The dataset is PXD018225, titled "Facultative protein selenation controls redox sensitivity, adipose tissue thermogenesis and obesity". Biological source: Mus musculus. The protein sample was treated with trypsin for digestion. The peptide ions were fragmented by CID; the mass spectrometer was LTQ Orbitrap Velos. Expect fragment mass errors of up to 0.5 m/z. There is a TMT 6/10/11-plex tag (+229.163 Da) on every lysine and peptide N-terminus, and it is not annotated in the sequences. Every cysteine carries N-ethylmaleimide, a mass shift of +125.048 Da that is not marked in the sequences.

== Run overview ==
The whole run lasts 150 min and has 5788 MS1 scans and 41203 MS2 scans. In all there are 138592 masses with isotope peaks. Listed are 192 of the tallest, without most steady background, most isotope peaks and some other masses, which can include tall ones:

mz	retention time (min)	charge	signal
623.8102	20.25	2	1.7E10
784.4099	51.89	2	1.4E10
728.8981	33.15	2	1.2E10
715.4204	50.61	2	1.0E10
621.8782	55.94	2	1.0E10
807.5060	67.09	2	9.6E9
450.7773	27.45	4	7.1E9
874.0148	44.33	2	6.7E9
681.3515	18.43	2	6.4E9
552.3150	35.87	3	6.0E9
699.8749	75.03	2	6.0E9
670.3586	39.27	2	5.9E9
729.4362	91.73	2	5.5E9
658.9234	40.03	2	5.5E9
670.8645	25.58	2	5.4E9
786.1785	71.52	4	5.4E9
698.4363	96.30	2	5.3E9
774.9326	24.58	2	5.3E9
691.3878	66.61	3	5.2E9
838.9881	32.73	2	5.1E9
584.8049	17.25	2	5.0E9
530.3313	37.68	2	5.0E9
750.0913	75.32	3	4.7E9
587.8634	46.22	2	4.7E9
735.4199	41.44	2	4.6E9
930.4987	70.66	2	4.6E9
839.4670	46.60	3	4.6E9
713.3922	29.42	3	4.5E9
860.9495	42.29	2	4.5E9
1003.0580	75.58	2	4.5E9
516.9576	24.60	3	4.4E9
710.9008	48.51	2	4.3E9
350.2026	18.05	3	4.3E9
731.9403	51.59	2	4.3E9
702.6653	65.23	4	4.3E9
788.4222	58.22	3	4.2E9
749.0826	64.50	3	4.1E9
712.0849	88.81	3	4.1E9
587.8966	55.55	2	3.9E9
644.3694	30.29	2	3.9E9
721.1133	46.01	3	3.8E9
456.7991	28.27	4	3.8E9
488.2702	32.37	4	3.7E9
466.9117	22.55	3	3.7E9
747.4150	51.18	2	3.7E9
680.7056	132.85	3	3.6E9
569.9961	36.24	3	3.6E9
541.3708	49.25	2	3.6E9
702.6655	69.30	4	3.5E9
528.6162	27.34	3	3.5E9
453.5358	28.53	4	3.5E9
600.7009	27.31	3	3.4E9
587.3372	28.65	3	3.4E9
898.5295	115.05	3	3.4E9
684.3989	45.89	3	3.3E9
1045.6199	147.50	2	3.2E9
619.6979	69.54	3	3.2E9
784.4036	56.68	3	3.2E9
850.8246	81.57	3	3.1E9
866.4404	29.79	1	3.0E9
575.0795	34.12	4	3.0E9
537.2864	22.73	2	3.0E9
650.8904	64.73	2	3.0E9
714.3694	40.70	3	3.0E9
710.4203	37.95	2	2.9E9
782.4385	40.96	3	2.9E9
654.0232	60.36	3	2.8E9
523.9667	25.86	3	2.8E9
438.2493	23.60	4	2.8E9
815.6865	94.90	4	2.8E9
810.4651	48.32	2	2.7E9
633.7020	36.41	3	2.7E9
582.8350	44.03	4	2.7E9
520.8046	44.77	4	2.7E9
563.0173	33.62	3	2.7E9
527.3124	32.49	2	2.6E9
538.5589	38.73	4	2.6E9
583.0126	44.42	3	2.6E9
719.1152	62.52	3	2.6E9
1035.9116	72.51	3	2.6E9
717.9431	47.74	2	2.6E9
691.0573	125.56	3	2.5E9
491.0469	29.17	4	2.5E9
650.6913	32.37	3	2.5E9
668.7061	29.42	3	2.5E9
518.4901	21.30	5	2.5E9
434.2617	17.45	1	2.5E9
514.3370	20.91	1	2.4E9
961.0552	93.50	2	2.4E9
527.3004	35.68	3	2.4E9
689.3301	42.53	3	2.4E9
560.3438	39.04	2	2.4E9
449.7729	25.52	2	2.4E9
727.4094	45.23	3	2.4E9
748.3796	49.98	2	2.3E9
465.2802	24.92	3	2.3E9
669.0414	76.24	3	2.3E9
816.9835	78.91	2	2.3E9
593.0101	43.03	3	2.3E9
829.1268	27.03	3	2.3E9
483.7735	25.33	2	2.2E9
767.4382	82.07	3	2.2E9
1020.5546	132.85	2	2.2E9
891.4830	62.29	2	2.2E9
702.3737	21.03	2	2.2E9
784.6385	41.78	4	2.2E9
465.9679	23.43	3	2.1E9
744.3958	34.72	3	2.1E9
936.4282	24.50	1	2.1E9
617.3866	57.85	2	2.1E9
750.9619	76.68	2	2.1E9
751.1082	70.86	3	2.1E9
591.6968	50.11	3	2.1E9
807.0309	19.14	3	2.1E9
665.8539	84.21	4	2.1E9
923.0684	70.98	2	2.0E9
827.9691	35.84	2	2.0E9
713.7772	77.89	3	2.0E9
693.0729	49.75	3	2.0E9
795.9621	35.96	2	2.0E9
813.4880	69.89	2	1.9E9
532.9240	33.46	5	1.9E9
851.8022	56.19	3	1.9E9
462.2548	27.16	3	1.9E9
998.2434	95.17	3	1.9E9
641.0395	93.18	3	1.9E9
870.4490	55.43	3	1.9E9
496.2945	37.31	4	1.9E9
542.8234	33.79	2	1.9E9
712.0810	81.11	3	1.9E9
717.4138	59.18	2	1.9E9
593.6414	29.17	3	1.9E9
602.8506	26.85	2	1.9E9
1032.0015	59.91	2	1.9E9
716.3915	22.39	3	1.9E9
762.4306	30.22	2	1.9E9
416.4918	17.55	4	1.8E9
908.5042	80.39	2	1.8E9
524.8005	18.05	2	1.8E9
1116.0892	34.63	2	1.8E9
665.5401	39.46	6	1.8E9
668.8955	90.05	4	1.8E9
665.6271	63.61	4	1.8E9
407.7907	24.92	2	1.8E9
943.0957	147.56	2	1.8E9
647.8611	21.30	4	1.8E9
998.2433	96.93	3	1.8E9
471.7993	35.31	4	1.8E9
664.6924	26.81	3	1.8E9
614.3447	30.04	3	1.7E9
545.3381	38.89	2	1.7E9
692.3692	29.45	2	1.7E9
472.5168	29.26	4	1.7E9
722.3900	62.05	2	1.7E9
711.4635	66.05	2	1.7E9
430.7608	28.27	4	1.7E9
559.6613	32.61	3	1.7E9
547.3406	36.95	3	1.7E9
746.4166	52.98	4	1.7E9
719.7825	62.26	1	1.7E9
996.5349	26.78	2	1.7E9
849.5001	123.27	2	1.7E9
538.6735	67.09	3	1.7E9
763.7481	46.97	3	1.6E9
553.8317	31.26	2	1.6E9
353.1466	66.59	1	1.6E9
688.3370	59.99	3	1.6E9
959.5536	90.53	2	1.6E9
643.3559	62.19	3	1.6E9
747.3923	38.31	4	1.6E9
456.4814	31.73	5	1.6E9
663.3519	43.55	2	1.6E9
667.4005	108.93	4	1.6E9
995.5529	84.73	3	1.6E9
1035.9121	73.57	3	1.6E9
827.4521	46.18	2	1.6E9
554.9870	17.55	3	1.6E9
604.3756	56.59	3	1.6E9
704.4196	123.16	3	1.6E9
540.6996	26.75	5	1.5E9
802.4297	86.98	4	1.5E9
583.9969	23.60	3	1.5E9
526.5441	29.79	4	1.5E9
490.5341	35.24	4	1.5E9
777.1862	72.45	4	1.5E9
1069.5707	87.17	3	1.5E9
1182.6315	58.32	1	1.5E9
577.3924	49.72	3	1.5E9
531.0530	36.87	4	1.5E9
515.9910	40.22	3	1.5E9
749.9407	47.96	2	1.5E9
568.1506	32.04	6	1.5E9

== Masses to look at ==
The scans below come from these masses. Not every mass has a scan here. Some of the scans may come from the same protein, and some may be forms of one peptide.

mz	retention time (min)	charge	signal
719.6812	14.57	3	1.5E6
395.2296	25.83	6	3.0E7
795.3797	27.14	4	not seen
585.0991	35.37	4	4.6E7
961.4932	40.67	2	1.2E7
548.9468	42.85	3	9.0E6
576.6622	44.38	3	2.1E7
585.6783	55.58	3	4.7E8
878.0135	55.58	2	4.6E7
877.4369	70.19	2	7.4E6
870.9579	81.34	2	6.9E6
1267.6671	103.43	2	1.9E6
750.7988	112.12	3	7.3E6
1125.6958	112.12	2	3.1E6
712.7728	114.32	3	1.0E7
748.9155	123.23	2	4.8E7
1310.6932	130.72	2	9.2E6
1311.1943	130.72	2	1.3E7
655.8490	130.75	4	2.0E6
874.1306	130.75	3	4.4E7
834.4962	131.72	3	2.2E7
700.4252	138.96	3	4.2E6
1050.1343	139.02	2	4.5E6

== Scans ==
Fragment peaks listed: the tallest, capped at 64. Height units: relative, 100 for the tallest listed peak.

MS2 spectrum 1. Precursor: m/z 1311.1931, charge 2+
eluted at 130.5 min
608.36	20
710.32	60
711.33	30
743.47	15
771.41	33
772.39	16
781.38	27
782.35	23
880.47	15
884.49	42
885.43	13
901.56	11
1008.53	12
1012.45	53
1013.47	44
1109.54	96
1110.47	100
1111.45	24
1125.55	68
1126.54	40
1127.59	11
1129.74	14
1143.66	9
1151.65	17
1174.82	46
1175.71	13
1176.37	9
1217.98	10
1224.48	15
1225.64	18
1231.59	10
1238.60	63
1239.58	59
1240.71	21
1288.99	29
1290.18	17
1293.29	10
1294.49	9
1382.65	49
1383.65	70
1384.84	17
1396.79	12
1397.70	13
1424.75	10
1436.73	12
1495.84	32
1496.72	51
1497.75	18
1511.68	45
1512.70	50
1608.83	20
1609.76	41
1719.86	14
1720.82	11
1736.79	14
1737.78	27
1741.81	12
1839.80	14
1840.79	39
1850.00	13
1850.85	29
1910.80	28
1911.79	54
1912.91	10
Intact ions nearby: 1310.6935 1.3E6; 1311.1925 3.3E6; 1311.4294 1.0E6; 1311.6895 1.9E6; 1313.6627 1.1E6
Interpretation: YSQYLQLLASDTQVAPCLPR with an M+1 precursor, probability 95%
Protein: DNA-directed RNA polymerase, mitochondrial (Polrmt, Q8BKF1)
Explained peaks: 1109.54 -> y9, 1125.55 -> b7, 1238.60 -> b8, 710.32 -> y5, 1239.58 -> b8 iso1, 1012.45 -> b6, 1512.70 -> b11 iso1, 1382.65 -> y12, 1511.68 -> b11, 884.49 -> b5, 1126.54 -> b7 iso1, 771.41 -> b4, 1495.84 -> y13, 711.33 -> y5 iso1, 1910.80 -> b15, 781.38 -> y6, 608.36 -> b3, 1608.83 -> y14, 772.39 -> b4 iso1, 880.47 -> y7, 743.47 -> a4, 1224.48 -> y10, 1736.79 -> y15, 1839.80 -> b14, 1719.86 -> y15-NH3, 885.43 -> b5 iso1, 1850.00 -> y16, 1008.53 -> y8, 1396.79 -> b10, 1720.82 -> y15-NH3 iso1

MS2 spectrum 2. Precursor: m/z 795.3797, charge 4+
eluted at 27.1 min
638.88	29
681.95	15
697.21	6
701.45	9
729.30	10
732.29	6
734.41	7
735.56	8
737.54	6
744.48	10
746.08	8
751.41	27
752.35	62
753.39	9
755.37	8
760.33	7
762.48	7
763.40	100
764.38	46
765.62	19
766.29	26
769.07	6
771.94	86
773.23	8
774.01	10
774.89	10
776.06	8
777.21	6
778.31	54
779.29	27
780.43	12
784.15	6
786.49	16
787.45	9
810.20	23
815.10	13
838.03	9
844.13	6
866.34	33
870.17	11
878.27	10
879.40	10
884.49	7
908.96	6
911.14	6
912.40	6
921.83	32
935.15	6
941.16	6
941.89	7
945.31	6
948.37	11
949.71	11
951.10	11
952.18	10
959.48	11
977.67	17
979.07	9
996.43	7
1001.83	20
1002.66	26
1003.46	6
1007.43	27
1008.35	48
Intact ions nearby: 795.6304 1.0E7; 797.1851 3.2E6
Interpretation: QFMDDQAAEREHEREEFQQEIQR, probability 99%
Protein: Pericentrin (Pcnt, P48725)
Explained peaks: 771.94 -> y18^3+, 866.34 -> b5, 921.83 -> b20^3+, 751.41 -> b4, 681.95 -> y10^2+ or y15^3+, 815.10 -> y12^2+, 948.37 -> y7, 908.96 -> b13^2+

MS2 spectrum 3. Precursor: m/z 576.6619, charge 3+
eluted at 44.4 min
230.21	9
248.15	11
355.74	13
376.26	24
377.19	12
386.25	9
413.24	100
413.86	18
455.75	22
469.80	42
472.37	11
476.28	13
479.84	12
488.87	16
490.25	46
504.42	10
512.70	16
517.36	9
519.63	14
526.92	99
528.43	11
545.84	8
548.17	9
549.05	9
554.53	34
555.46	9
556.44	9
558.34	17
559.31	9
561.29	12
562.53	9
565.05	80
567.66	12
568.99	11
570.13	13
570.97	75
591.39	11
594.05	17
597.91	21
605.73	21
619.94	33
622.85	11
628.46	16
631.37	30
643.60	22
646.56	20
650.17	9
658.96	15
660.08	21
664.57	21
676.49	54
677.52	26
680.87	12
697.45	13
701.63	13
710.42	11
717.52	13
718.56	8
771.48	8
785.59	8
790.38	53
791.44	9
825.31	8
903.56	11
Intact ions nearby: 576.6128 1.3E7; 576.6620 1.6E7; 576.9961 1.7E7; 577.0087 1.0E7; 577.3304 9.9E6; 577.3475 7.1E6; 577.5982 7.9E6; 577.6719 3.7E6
Interpretation: VFPHDINWNK, probability 99%
Protein: General transcription factor 3C polypeptide 1 (Gtf3c1, Q8K284)
Explained peaks: 413.24 -> b5^2+, 526.92 -> b7^2+, 570.97 -> precursor-H2O^3+, 676.49 -> y3, 790.38 -> y4, 490.25 -> y2, 469.80 -> b6^2+, 619.94 -> b8^2+, 677.52 -> y3 iso1, 376.26 -> y1, 476.28 -> b2, 355.74 -> b4^2+, 903.56 -> y5, 710.42 -> b4, 791.44 -> y4 iso1, 825.31 -> b5

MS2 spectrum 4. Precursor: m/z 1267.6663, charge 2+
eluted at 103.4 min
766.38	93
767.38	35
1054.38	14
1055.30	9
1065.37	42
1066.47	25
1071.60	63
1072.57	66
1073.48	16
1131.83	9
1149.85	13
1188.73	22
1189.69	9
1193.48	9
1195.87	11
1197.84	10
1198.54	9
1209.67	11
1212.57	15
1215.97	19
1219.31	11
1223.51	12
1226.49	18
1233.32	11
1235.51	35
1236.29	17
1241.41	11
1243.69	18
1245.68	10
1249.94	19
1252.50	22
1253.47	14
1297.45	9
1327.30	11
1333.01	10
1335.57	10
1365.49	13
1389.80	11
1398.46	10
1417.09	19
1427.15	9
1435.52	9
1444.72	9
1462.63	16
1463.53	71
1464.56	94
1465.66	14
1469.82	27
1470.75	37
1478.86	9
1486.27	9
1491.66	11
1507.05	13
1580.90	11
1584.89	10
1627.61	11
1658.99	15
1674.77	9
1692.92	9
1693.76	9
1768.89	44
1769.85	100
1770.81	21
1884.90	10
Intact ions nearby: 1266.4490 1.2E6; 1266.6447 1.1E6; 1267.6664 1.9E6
Interpretation: EEYDPSDCAVPISTALIK, probability 90%
Protein: Intermembrane lipid transfer protein VPS13B (Vps13b, Q80TY5)
Explained peaks: 766.38 -> b4, 1463.53 -> b10, 1071.60 -> y8, 1768.89 -> y14, 1065.37 -> b7, 767.38 -> b4 iso1, 1469.82 -> y11, 1066.47 -> b7 iso1, 1584.89 -> y12, 1435.52 -> a10

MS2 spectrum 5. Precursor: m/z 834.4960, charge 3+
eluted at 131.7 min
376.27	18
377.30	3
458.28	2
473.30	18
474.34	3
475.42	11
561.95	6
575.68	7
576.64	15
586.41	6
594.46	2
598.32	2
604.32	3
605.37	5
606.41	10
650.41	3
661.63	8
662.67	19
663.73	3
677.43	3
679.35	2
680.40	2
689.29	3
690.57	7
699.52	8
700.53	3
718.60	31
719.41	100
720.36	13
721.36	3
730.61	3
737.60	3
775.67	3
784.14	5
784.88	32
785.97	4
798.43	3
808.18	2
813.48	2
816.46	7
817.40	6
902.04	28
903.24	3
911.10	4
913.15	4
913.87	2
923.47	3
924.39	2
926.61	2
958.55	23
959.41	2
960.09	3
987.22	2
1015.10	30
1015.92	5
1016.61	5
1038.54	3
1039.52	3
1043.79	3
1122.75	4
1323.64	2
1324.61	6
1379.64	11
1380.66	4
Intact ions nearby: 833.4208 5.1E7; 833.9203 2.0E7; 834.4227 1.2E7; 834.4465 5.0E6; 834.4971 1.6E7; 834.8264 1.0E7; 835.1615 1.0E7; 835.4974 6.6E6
Interpretation: DIPLNQGCLAPVQVIIPK, probability 90%
Protein: 5-oxoprolinase (Oplah, Q8K010)
Explained peaks: 1015.10 -> b16^2+, 902.04 -> b14^2+, 958.55 -> b15^2+, 473.30 -> y2, 376.27 -> y1, 1379.64 -> b10, 699.52 -> y4, 586.41 -> y3, 561.95 -> y8^2+, 1122.75 -> y8, 1380.66 -> b10 iso1, 377.30 -> y1 iso1, 650.41 -> b4-H2O, 700.53 -> y4 iso1, 474.34 -> y2 iso1, 926.61 -> y6, 458.28 -> b2

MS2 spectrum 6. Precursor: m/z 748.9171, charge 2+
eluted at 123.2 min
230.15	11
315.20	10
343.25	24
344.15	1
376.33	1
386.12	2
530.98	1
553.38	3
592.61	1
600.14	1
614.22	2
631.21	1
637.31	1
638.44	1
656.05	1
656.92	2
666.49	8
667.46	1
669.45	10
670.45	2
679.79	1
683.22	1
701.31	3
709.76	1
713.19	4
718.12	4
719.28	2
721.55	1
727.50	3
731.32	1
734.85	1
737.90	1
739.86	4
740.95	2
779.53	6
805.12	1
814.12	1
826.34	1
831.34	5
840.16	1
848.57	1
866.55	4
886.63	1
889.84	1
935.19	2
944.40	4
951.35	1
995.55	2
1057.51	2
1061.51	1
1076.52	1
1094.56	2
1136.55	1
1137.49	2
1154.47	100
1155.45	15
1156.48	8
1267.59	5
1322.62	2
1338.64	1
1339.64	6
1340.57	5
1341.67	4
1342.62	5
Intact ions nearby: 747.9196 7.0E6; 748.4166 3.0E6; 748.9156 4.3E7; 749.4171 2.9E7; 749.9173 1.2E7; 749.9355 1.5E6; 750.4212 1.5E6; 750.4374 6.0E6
Interpretation: LPLLLSCCR, probability 99%
Protein: Integrator complex subunit 1 (Ints1, Q6P4S8)
Explained peaks: 1154.47 -> y8, 343.25 -> b1, 1155.45 -> y8 iso1, 315.20 -> a1, 666.49 -> b4, 779.53 -> b5, 831.34 -> y5, 718.12 -> y4, 866.55 -> b6, 739.86 -> precursor-H2O^2+, 944.40 -> y6, 553.38 -> b3, 701.31 -> y4-NH3, 1094.56 -> b7, 1057.51 -> y7, 614.22 -> y3-NH3, 719.28 -> y4 iso1, 667.46 -> b4 iso1, 631.21 -> y3

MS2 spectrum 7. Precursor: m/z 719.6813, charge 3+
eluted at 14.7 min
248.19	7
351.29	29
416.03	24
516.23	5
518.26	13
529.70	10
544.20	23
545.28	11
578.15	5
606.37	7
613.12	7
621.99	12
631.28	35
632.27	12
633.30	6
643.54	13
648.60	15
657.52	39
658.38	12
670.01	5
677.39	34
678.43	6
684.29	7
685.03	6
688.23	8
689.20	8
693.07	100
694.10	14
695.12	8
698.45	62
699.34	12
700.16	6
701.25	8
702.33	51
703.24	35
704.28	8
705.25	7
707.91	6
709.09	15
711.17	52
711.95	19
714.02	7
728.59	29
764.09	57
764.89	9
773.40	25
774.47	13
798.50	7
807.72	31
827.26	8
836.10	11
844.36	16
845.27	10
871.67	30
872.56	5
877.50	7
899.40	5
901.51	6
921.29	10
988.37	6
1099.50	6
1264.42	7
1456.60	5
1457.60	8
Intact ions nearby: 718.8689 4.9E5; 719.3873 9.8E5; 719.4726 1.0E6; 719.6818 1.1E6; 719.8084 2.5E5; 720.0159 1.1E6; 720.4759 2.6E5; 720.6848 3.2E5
Interpretation: RAEDECPSAAAASGAPGSR, probability 99%
Protein: PRKC apoptosis WT1 regulator protein (Pawr, Q925B0)
Explained peaks: 693.07 -> b10^2+, 764.09 -> b12^2+, 702.33 -> y8, 657.52 -> b9^2+, 631.28 -> y7, 807.72 -> b13^2+, 871.67 -> b15^2+, 351.29 -> b4^2+, 728.59 -> b11^2+ or y15^2+, 773.40 -> y9, 416.03 -> b5^2+ or y4, 544.20 -> y6, 844.36 -> y10, 648.60 -> b9-H2O^2+ or b9-NH3^2+, 774.47 -> y9 iso1, 621.99 -> b8^2+, 632.27 -> y7 iso1, 836.10 -> b14^2+, 845.27 -> y10 iso1, 529.70 -> b6^2+, 701.25 -> b4, 798.50 -> b13-H2O^2+, 877.50 -> y18-H2O^2+, 1099.50 -> y13, 1456.60 -> y15, 578.15 -> b7^2+

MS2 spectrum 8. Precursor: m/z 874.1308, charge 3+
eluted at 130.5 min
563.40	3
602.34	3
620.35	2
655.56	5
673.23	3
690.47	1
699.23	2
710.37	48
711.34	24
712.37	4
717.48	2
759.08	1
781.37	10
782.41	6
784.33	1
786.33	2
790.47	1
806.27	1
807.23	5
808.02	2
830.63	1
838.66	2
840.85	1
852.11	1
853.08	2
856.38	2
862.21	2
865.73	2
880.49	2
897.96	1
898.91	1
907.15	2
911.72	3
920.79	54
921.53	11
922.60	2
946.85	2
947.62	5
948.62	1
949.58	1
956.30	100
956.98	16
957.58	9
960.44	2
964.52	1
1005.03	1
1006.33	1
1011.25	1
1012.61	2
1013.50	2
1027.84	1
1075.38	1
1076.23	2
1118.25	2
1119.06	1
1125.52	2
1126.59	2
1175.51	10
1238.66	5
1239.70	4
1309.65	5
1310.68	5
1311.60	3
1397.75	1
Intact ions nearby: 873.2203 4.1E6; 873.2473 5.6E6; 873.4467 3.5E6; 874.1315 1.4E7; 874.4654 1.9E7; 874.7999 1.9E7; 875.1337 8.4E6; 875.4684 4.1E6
Interpretation: YSQYLQLLASDTQVAPCLPR, probability 90%
Protein: DNA-directed RNA polymerase, mitochondrial (Polrmt, Q8BKF1)
Explained peaks: 956.30 -> b15^2+, 920.79 -> b14^2+, 710.37 -> y5, 711.34 -> y5 iso1, 781.37 -> y6, 1175.51 -> b18^2+, 782.41 -> y6 iso1, 1238.66 -> b8, 1309.65 -> b9, 1310.68 -> b9 iso1, 1239.70 -> b8 iso1, 1125.52 -> b7, 1126.59 -> b7 iso1

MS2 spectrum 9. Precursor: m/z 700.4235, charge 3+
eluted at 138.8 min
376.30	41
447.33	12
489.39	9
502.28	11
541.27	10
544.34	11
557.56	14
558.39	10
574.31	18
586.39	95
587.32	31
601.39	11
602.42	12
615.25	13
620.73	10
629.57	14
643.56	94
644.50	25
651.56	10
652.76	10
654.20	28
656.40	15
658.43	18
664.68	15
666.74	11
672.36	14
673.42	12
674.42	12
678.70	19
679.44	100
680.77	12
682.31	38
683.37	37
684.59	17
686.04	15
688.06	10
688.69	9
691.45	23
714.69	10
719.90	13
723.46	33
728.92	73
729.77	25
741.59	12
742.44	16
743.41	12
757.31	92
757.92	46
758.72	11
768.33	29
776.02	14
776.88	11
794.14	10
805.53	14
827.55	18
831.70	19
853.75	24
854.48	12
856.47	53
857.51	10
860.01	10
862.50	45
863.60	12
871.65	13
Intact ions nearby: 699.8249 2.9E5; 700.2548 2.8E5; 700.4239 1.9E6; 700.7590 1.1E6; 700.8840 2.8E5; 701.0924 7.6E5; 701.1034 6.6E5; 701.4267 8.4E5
Interpretation: VDLSVLPAFDAVGPLK, probability 99%
Protein: 2'-5'-oligoadenylate synthase 3 (Oas3, Q8VI93)
Explained peaks: 586.39 -> y3, 643.56 -> y4, 757.31 -> b13^2+, 728.92 -> b12^2+ or y12^2+, 856.47 -> b6, 862.50 -> b15^2+, 376.30 -> y1, 587.32 -> y3 iso1, 742.44 -> y5, 857.51 -> b6 iso1, 489.39 -> y2

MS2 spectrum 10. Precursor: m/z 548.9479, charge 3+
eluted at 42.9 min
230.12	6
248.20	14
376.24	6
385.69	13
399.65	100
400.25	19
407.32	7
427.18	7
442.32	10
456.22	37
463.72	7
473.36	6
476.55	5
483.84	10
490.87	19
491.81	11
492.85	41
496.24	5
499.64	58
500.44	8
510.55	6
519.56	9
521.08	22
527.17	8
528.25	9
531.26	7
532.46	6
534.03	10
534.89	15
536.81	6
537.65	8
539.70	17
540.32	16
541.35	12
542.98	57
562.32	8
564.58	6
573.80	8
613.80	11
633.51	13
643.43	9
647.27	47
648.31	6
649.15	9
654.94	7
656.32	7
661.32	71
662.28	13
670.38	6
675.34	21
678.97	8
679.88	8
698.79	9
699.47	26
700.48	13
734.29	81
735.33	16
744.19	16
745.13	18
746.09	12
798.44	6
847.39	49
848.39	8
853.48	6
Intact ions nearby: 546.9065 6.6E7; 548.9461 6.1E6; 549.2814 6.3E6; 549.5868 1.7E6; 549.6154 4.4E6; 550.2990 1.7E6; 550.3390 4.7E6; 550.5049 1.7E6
Interpretation: NMSVHLSPCFR, probability 99%
Protein: Small ribosomal subunit protein uS17 (Rps11, P62281)
Explained peaks: 399.65 -> b5^2+, 734.29 -> y5, 661.32 -> b4, 499.64 -> b7^2+, 847.39 -> y6, 647.27 -> y4, 492.85 -> y7^2+, 456.22 -> b6^2+, 490.87 -> b7-H2O^2+, 735.33 -> y5 iso1, 562.32 -> b3, 848.39 -> y6 iso1, 798.44 -> b5, 648.31 -> y4 iso1

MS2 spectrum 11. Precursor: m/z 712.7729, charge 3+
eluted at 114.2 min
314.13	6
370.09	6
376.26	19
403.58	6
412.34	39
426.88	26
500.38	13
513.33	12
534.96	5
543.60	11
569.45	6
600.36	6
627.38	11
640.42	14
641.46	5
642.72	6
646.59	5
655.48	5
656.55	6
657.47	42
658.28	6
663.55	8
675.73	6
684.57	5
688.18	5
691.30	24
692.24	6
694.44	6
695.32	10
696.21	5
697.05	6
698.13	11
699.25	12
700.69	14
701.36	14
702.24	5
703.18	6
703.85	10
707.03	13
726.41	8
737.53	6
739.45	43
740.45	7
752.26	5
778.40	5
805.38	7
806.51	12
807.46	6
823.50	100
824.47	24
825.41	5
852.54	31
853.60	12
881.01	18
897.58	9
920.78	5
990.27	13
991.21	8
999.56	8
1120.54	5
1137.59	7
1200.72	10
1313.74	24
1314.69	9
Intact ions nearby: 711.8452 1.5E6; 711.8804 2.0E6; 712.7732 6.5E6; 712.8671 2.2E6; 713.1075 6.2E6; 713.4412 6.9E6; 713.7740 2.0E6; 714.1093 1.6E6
Interpretation: ISPLVLFSNLPVNHK, probability 99%
Protein: Ashwin (Q922M7)
Explained peaks: 823.50 -> y5, 739.45 -> b5, 657.47 -> b10^2+, 412.34 -> y5^2+ or b2-H2O, 852.54 -> b6, 426.88 -> b6^2+, 824.47 -> y5 iso1, 1313.74 -> b10, 376.26 -> y1, 881.01 -> b14^2+, 640.42 -> b4, 500.38 -> b7^2+, 707.03 -> precursor-H2O^3+, 513.33 -> y2, 853.60 -> b6 iso1, 806.51 -> y5-NH3, 699.25 -> y10^2+, 627.38 -> y3, 1200.72 -> b9, 897.58 -> y14^2+, 1314.69 -> b10 iso1, 726.41 -> y4, 999.56 -> b7, 740.45 -> b5 iso1, 1137.59 -> y8, 697.05 -> b11-H2O^2+, 807.46 -> y5-NH3 iso1, 569.45 -> y8^2+, 641.46 -> b4 iso1, 534.96 -> b8-H2O^2+

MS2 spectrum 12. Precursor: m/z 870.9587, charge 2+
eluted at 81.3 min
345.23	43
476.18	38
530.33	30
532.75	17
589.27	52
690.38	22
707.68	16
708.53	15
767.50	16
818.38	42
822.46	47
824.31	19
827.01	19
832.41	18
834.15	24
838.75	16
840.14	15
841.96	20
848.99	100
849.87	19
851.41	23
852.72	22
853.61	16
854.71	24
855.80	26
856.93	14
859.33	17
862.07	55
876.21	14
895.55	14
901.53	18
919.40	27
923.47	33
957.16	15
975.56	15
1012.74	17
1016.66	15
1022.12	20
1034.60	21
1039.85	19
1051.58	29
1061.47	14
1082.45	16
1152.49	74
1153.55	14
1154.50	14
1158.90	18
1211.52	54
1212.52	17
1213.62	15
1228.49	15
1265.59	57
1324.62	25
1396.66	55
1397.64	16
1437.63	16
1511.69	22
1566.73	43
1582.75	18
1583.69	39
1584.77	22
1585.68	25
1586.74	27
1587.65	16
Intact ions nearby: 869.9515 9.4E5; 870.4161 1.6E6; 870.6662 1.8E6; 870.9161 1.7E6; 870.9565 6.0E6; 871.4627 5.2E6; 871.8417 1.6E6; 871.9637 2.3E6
Interpretation: DMLTQTYELIER, probability 99%
Protein: General transcription factor 3C polypeptide 1 (Gtf3c1, Q8K284)
Explained peaks: 1152.49 -> y9, 1265.59 -> y10, 1396.66 -> y11, 862.07 -> precursor-H2O^2+, 1211.52 -> b8, 589.27 -> b3, 822.46 -> y6, 345.23 -> b1, 1566.73 -> b11, 818.38 -> b5, 476.18 -> b2, 923.47 -> y7, 530.33 -> y4, 1051.58 -> y8, 919.40 -> b6, 1324.62 -> b9, 690.38 -> b4, 1212.52 -> b8 iso1, 1437.63 -> b10, 1397.64 -> y11 iso1, 1082.45 -> b7, 1153.55 -> y9 iso1

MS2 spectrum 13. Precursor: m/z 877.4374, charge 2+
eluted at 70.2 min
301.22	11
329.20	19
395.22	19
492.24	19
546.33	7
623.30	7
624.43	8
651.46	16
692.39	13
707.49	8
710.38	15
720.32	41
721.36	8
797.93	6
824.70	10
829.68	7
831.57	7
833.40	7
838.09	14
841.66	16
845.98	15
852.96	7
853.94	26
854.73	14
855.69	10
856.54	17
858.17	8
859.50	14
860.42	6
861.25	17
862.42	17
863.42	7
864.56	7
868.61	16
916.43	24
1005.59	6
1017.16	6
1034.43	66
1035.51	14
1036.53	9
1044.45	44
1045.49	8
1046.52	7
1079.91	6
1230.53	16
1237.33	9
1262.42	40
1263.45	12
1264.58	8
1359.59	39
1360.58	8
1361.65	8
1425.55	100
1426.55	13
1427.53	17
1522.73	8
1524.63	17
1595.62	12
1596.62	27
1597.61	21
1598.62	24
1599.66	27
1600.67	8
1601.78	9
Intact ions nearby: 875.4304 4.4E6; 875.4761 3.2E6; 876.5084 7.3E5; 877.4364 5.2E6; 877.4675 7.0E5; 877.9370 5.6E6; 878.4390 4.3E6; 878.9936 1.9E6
Interpretation: VYCPVQWEYGR, probability 99%
Protein: Glutamine--tRNA ligase (Qars1, Q8BML9)
Explained peaks: 1425.55 -> y10, 1034.43 -> y8, 1044.45 -> b6, 720.32 -> b3, 1262.42 -> y9, 1359.59 -> b8, 916.43 -> b5, 395.22 -> y3, 492.24 -> b2, 329.20 -> b1, 1230.53 -> b7, 868.61 -> precursor-H2O^2+, 710.38 -> y5, 1035.51 -> y8 iso1, 1426.55 -> y10 iso1, 692.39 -> a3, 1263.45 -> y9 iso1, 301.22 -> a1, 1522.73 -> b9, 721.36 -> b3 iso1, 1045.49 -> b6 iso1, 1360.58 -> b8 iso1

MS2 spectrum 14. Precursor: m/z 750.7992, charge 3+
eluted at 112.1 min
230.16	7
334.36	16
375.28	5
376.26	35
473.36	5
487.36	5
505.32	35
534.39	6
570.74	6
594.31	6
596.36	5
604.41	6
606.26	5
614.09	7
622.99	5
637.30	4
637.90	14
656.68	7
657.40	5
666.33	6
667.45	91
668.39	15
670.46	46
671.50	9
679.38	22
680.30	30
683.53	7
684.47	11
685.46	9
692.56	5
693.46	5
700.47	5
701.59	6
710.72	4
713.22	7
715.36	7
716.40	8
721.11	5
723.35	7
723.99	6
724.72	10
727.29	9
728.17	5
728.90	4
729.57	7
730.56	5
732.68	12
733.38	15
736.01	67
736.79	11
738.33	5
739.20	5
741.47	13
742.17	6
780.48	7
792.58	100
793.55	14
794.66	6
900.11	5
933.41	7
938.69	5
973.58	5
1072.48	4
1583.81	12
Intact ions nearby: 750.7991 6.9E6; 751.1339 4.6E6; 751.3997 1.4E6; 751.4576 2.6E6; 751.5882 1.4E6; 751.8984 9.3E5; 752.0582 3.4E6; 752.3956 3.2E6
Interpretation: LLLTSQEETILLPPPK, probability 90%
Protein: Pentatricopeptide repeat-containing protein 1, mitochondrial (Ptcd1, Q8C2E4)
Explained peaks: 792.58 -> b12^2+, 667.45 -> y4, 736.01 -> b11^2+, 670.46 -> b4, 376.26 -> y1, 679.38 -> b10^2+, 334.36 -> y4^2+, 668.39 -> y4 iso1, 1583.81 -> b12, 671.50 -> b4 iso1, 780.48 -> y5, 683.53 -> y10^2+, 473.36 -> y2, 622.99 -> b9^2+

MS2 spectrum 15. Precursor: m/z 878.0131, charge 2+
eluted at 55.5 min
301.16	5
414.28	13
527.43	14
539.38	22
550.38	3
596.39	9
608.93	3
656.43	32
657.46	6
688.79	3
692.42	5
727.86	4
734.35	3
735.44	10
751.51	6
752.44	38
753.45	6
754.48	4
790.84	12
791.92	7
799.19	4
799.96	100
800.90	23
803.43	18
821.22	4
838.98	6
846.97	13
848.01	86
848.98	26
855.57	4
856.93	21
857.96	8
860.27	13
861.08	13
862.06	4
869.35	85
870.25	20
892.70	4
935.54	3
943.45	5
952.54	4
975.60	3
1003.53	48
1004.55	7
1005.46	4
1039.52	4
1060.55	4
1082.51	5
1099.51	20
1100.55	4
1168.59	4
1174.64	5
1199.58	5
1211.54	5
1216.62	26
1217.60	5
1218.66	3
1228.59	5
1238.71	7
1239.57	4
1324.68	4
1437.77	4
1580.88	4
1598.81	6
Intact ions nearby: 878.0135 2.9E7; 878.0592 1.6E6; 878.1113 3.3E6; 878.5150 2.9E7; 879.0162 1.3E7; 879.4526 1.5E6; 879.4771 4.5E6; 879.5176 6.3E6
Interpretation: ALLEFAEGRPLGPR, probability 99%
Protein: DNA-directed RNA polymerase, mitochondrial (Polrmt, Q8BKF1)
Explained peaks: 869.35 -> precursor-H2O^2+, 1003.53 -> b7, 752.44 -> y7, 656.43 -> b4, 1216.62 -> b9, 539.38 -> y5, 1099.51 -> y10, 803.43 -> b5, 527.43 -> b3, 414.28 -> b2, 735.44 -> y7-NH3, 1004.55 -> b7 iso1, 657.46 -> b4 iso1, 753.45 -> y7 iso1, 301.16 -> b1, 1211.54 -> y11-NH3, 1199.58 -> b9-NH3, 1217.60 -> b9 iso1, 1082.51 -> y10-NH3, 1228.59 -> y11, 1060.55 -> b8, 1580.88 -> b13, 1324.68 -> y12-NH3, 727.86 -> y13^2+, 1100.55 -> y10 iso1, 1437.77 -> y13-NH3, 952.54 -> y9, 975.60 -> a7, 550.38 -> y10^2+, 935.54 -> y9-NH3

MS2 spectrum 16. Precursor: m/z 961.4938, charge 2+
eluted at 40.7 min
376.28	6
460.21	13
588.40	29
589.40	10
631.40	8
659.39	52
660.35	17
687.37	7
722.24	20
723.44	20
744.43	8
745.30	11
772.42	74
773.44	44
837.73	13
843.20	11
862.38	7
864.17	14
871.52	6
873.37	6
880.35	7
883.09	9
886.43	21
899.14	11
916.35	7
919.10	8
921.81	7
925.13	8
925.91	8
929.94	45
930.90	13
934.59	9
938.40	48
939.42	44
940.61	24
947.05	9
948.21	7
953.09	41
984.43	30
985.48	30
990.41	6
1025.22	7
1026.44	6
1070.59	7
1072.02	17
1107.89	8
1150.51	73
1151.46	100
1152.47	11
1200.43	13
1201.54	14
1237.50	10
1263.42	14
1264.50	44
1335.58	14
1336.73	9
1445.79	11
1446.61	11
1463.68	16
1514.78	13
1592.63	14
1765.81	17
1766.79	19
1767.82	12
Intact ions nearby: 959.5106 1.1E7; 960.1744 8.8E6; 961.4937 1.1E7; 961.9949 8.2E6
Interpretation: TEQALPDSELAEYAR, probability 99%
Protein: Pleckstrin homology domain-containing family H member 3 (Plekhh3, Q8VCE9)
Explained peaks: 772.42 -> b5, 1150.51 -> y10, 659.39 -> b4, 938.40 -> y8, 773.44 -> b5 iso1, 984.43 -> b7, 588.40 -> b3, 722.24 -> y6, 660.35 -> b4 iso1, 1263.42 -> y11, 460.21 -> b2, 1200.43 -> b9, 1446.61 -> y13-NH3 iso1, 1445.79 -> y13-NH3, 589.40 -> b3 iso1, 631.40 -> a4, 744.43 -> a5

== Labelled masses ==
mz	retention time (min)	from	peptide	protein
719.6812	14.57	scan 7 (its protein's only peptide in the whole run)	RAEDECPSAAAASGAPGSR	Pawr (rests on one peptide)
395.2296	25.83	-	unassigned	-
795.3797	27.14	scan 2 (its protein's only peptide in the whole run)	QFMDDQAAEREHEREEFQQEIQR	Pcnt (rests on one peptide)
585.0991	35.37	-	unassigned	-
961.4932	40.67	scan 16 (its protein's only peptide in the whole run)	TEQALPDSELAEYAR	Plekhh3 (rests on one peptide)
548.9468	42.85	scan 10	NMSVHLSPCFR	Rps11
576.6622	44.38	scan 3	VFPHDINWNK	Gtf3c1
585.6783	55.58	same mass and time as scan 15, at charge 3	ALLEFAEGRPLGPR	Polrmt
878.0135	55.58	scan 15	ALLEFAEGRPLGPR	Polrmt
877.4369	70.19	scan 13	VYCPVQWEYGR	Qars1
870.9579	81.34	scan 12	DMLTQTYELIER	Gtf3c1
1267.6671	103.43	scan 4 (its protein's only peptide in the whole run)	EEYDPSDCAVPISTALIK	Vps13b (rests on one peptide)
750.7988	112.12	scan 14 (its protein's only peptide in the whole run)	LLLTSQEETILLPPPK	Ptcd1 (rests on one peptide)
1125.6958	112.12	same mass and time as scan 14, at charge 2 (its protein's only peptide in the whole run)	LLLTSQEETILLPPPK	Ptcd1 (rests on one peptide)
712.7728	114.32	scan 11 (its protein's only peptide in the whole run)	ISPLVLFSNLPVNHK	Ashwin (Q922M7) (rests on one peptide)
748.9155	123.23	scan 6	LPLLLSCCR	Ints1
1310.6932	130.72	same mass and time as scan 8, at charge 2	YSQYLQLLASDTQVAPCLPR	Polrmt
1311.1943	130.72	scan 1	YSQYLQLLASDTQVAPCLPR with an M+1 precursor	Polrmt
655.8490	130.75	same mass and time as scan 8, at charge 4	YSQYLQLLASDTQVAPCLPR	Polrmt
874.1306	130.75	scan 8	YSQYLQLLASDTQVAPCLPR	Polrmt
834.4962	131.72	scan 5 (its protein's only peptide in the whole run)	DIPLNQGCLAPVQVIIPK	Oplah (rests on one peptide)
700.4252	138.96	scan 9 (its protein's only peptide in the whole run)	VDLSVLPAFDAVGPLK	Oas3 (rests on one peptide)
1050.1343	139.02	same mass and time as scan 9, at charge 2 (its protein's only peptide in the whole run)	VDLSVLPAFDAVGPLK	Oas3 (rests on one peptide)

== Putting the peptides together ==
- Scans 1, 8 and 15: 2 peptides of DNA-directed RNA polymerase, mitochondrial (Polrmt, Q8BKF1). These scans cover residues 502-521 and 794-807 of its 1207 residues.
- Scans 3 and 12: 2 peptides of General transcription factor 3C polypeptide 1 (Gtf3c1, Q8K284). These scans cover residues 370-381 and 2088-2097 of its 2101 residues.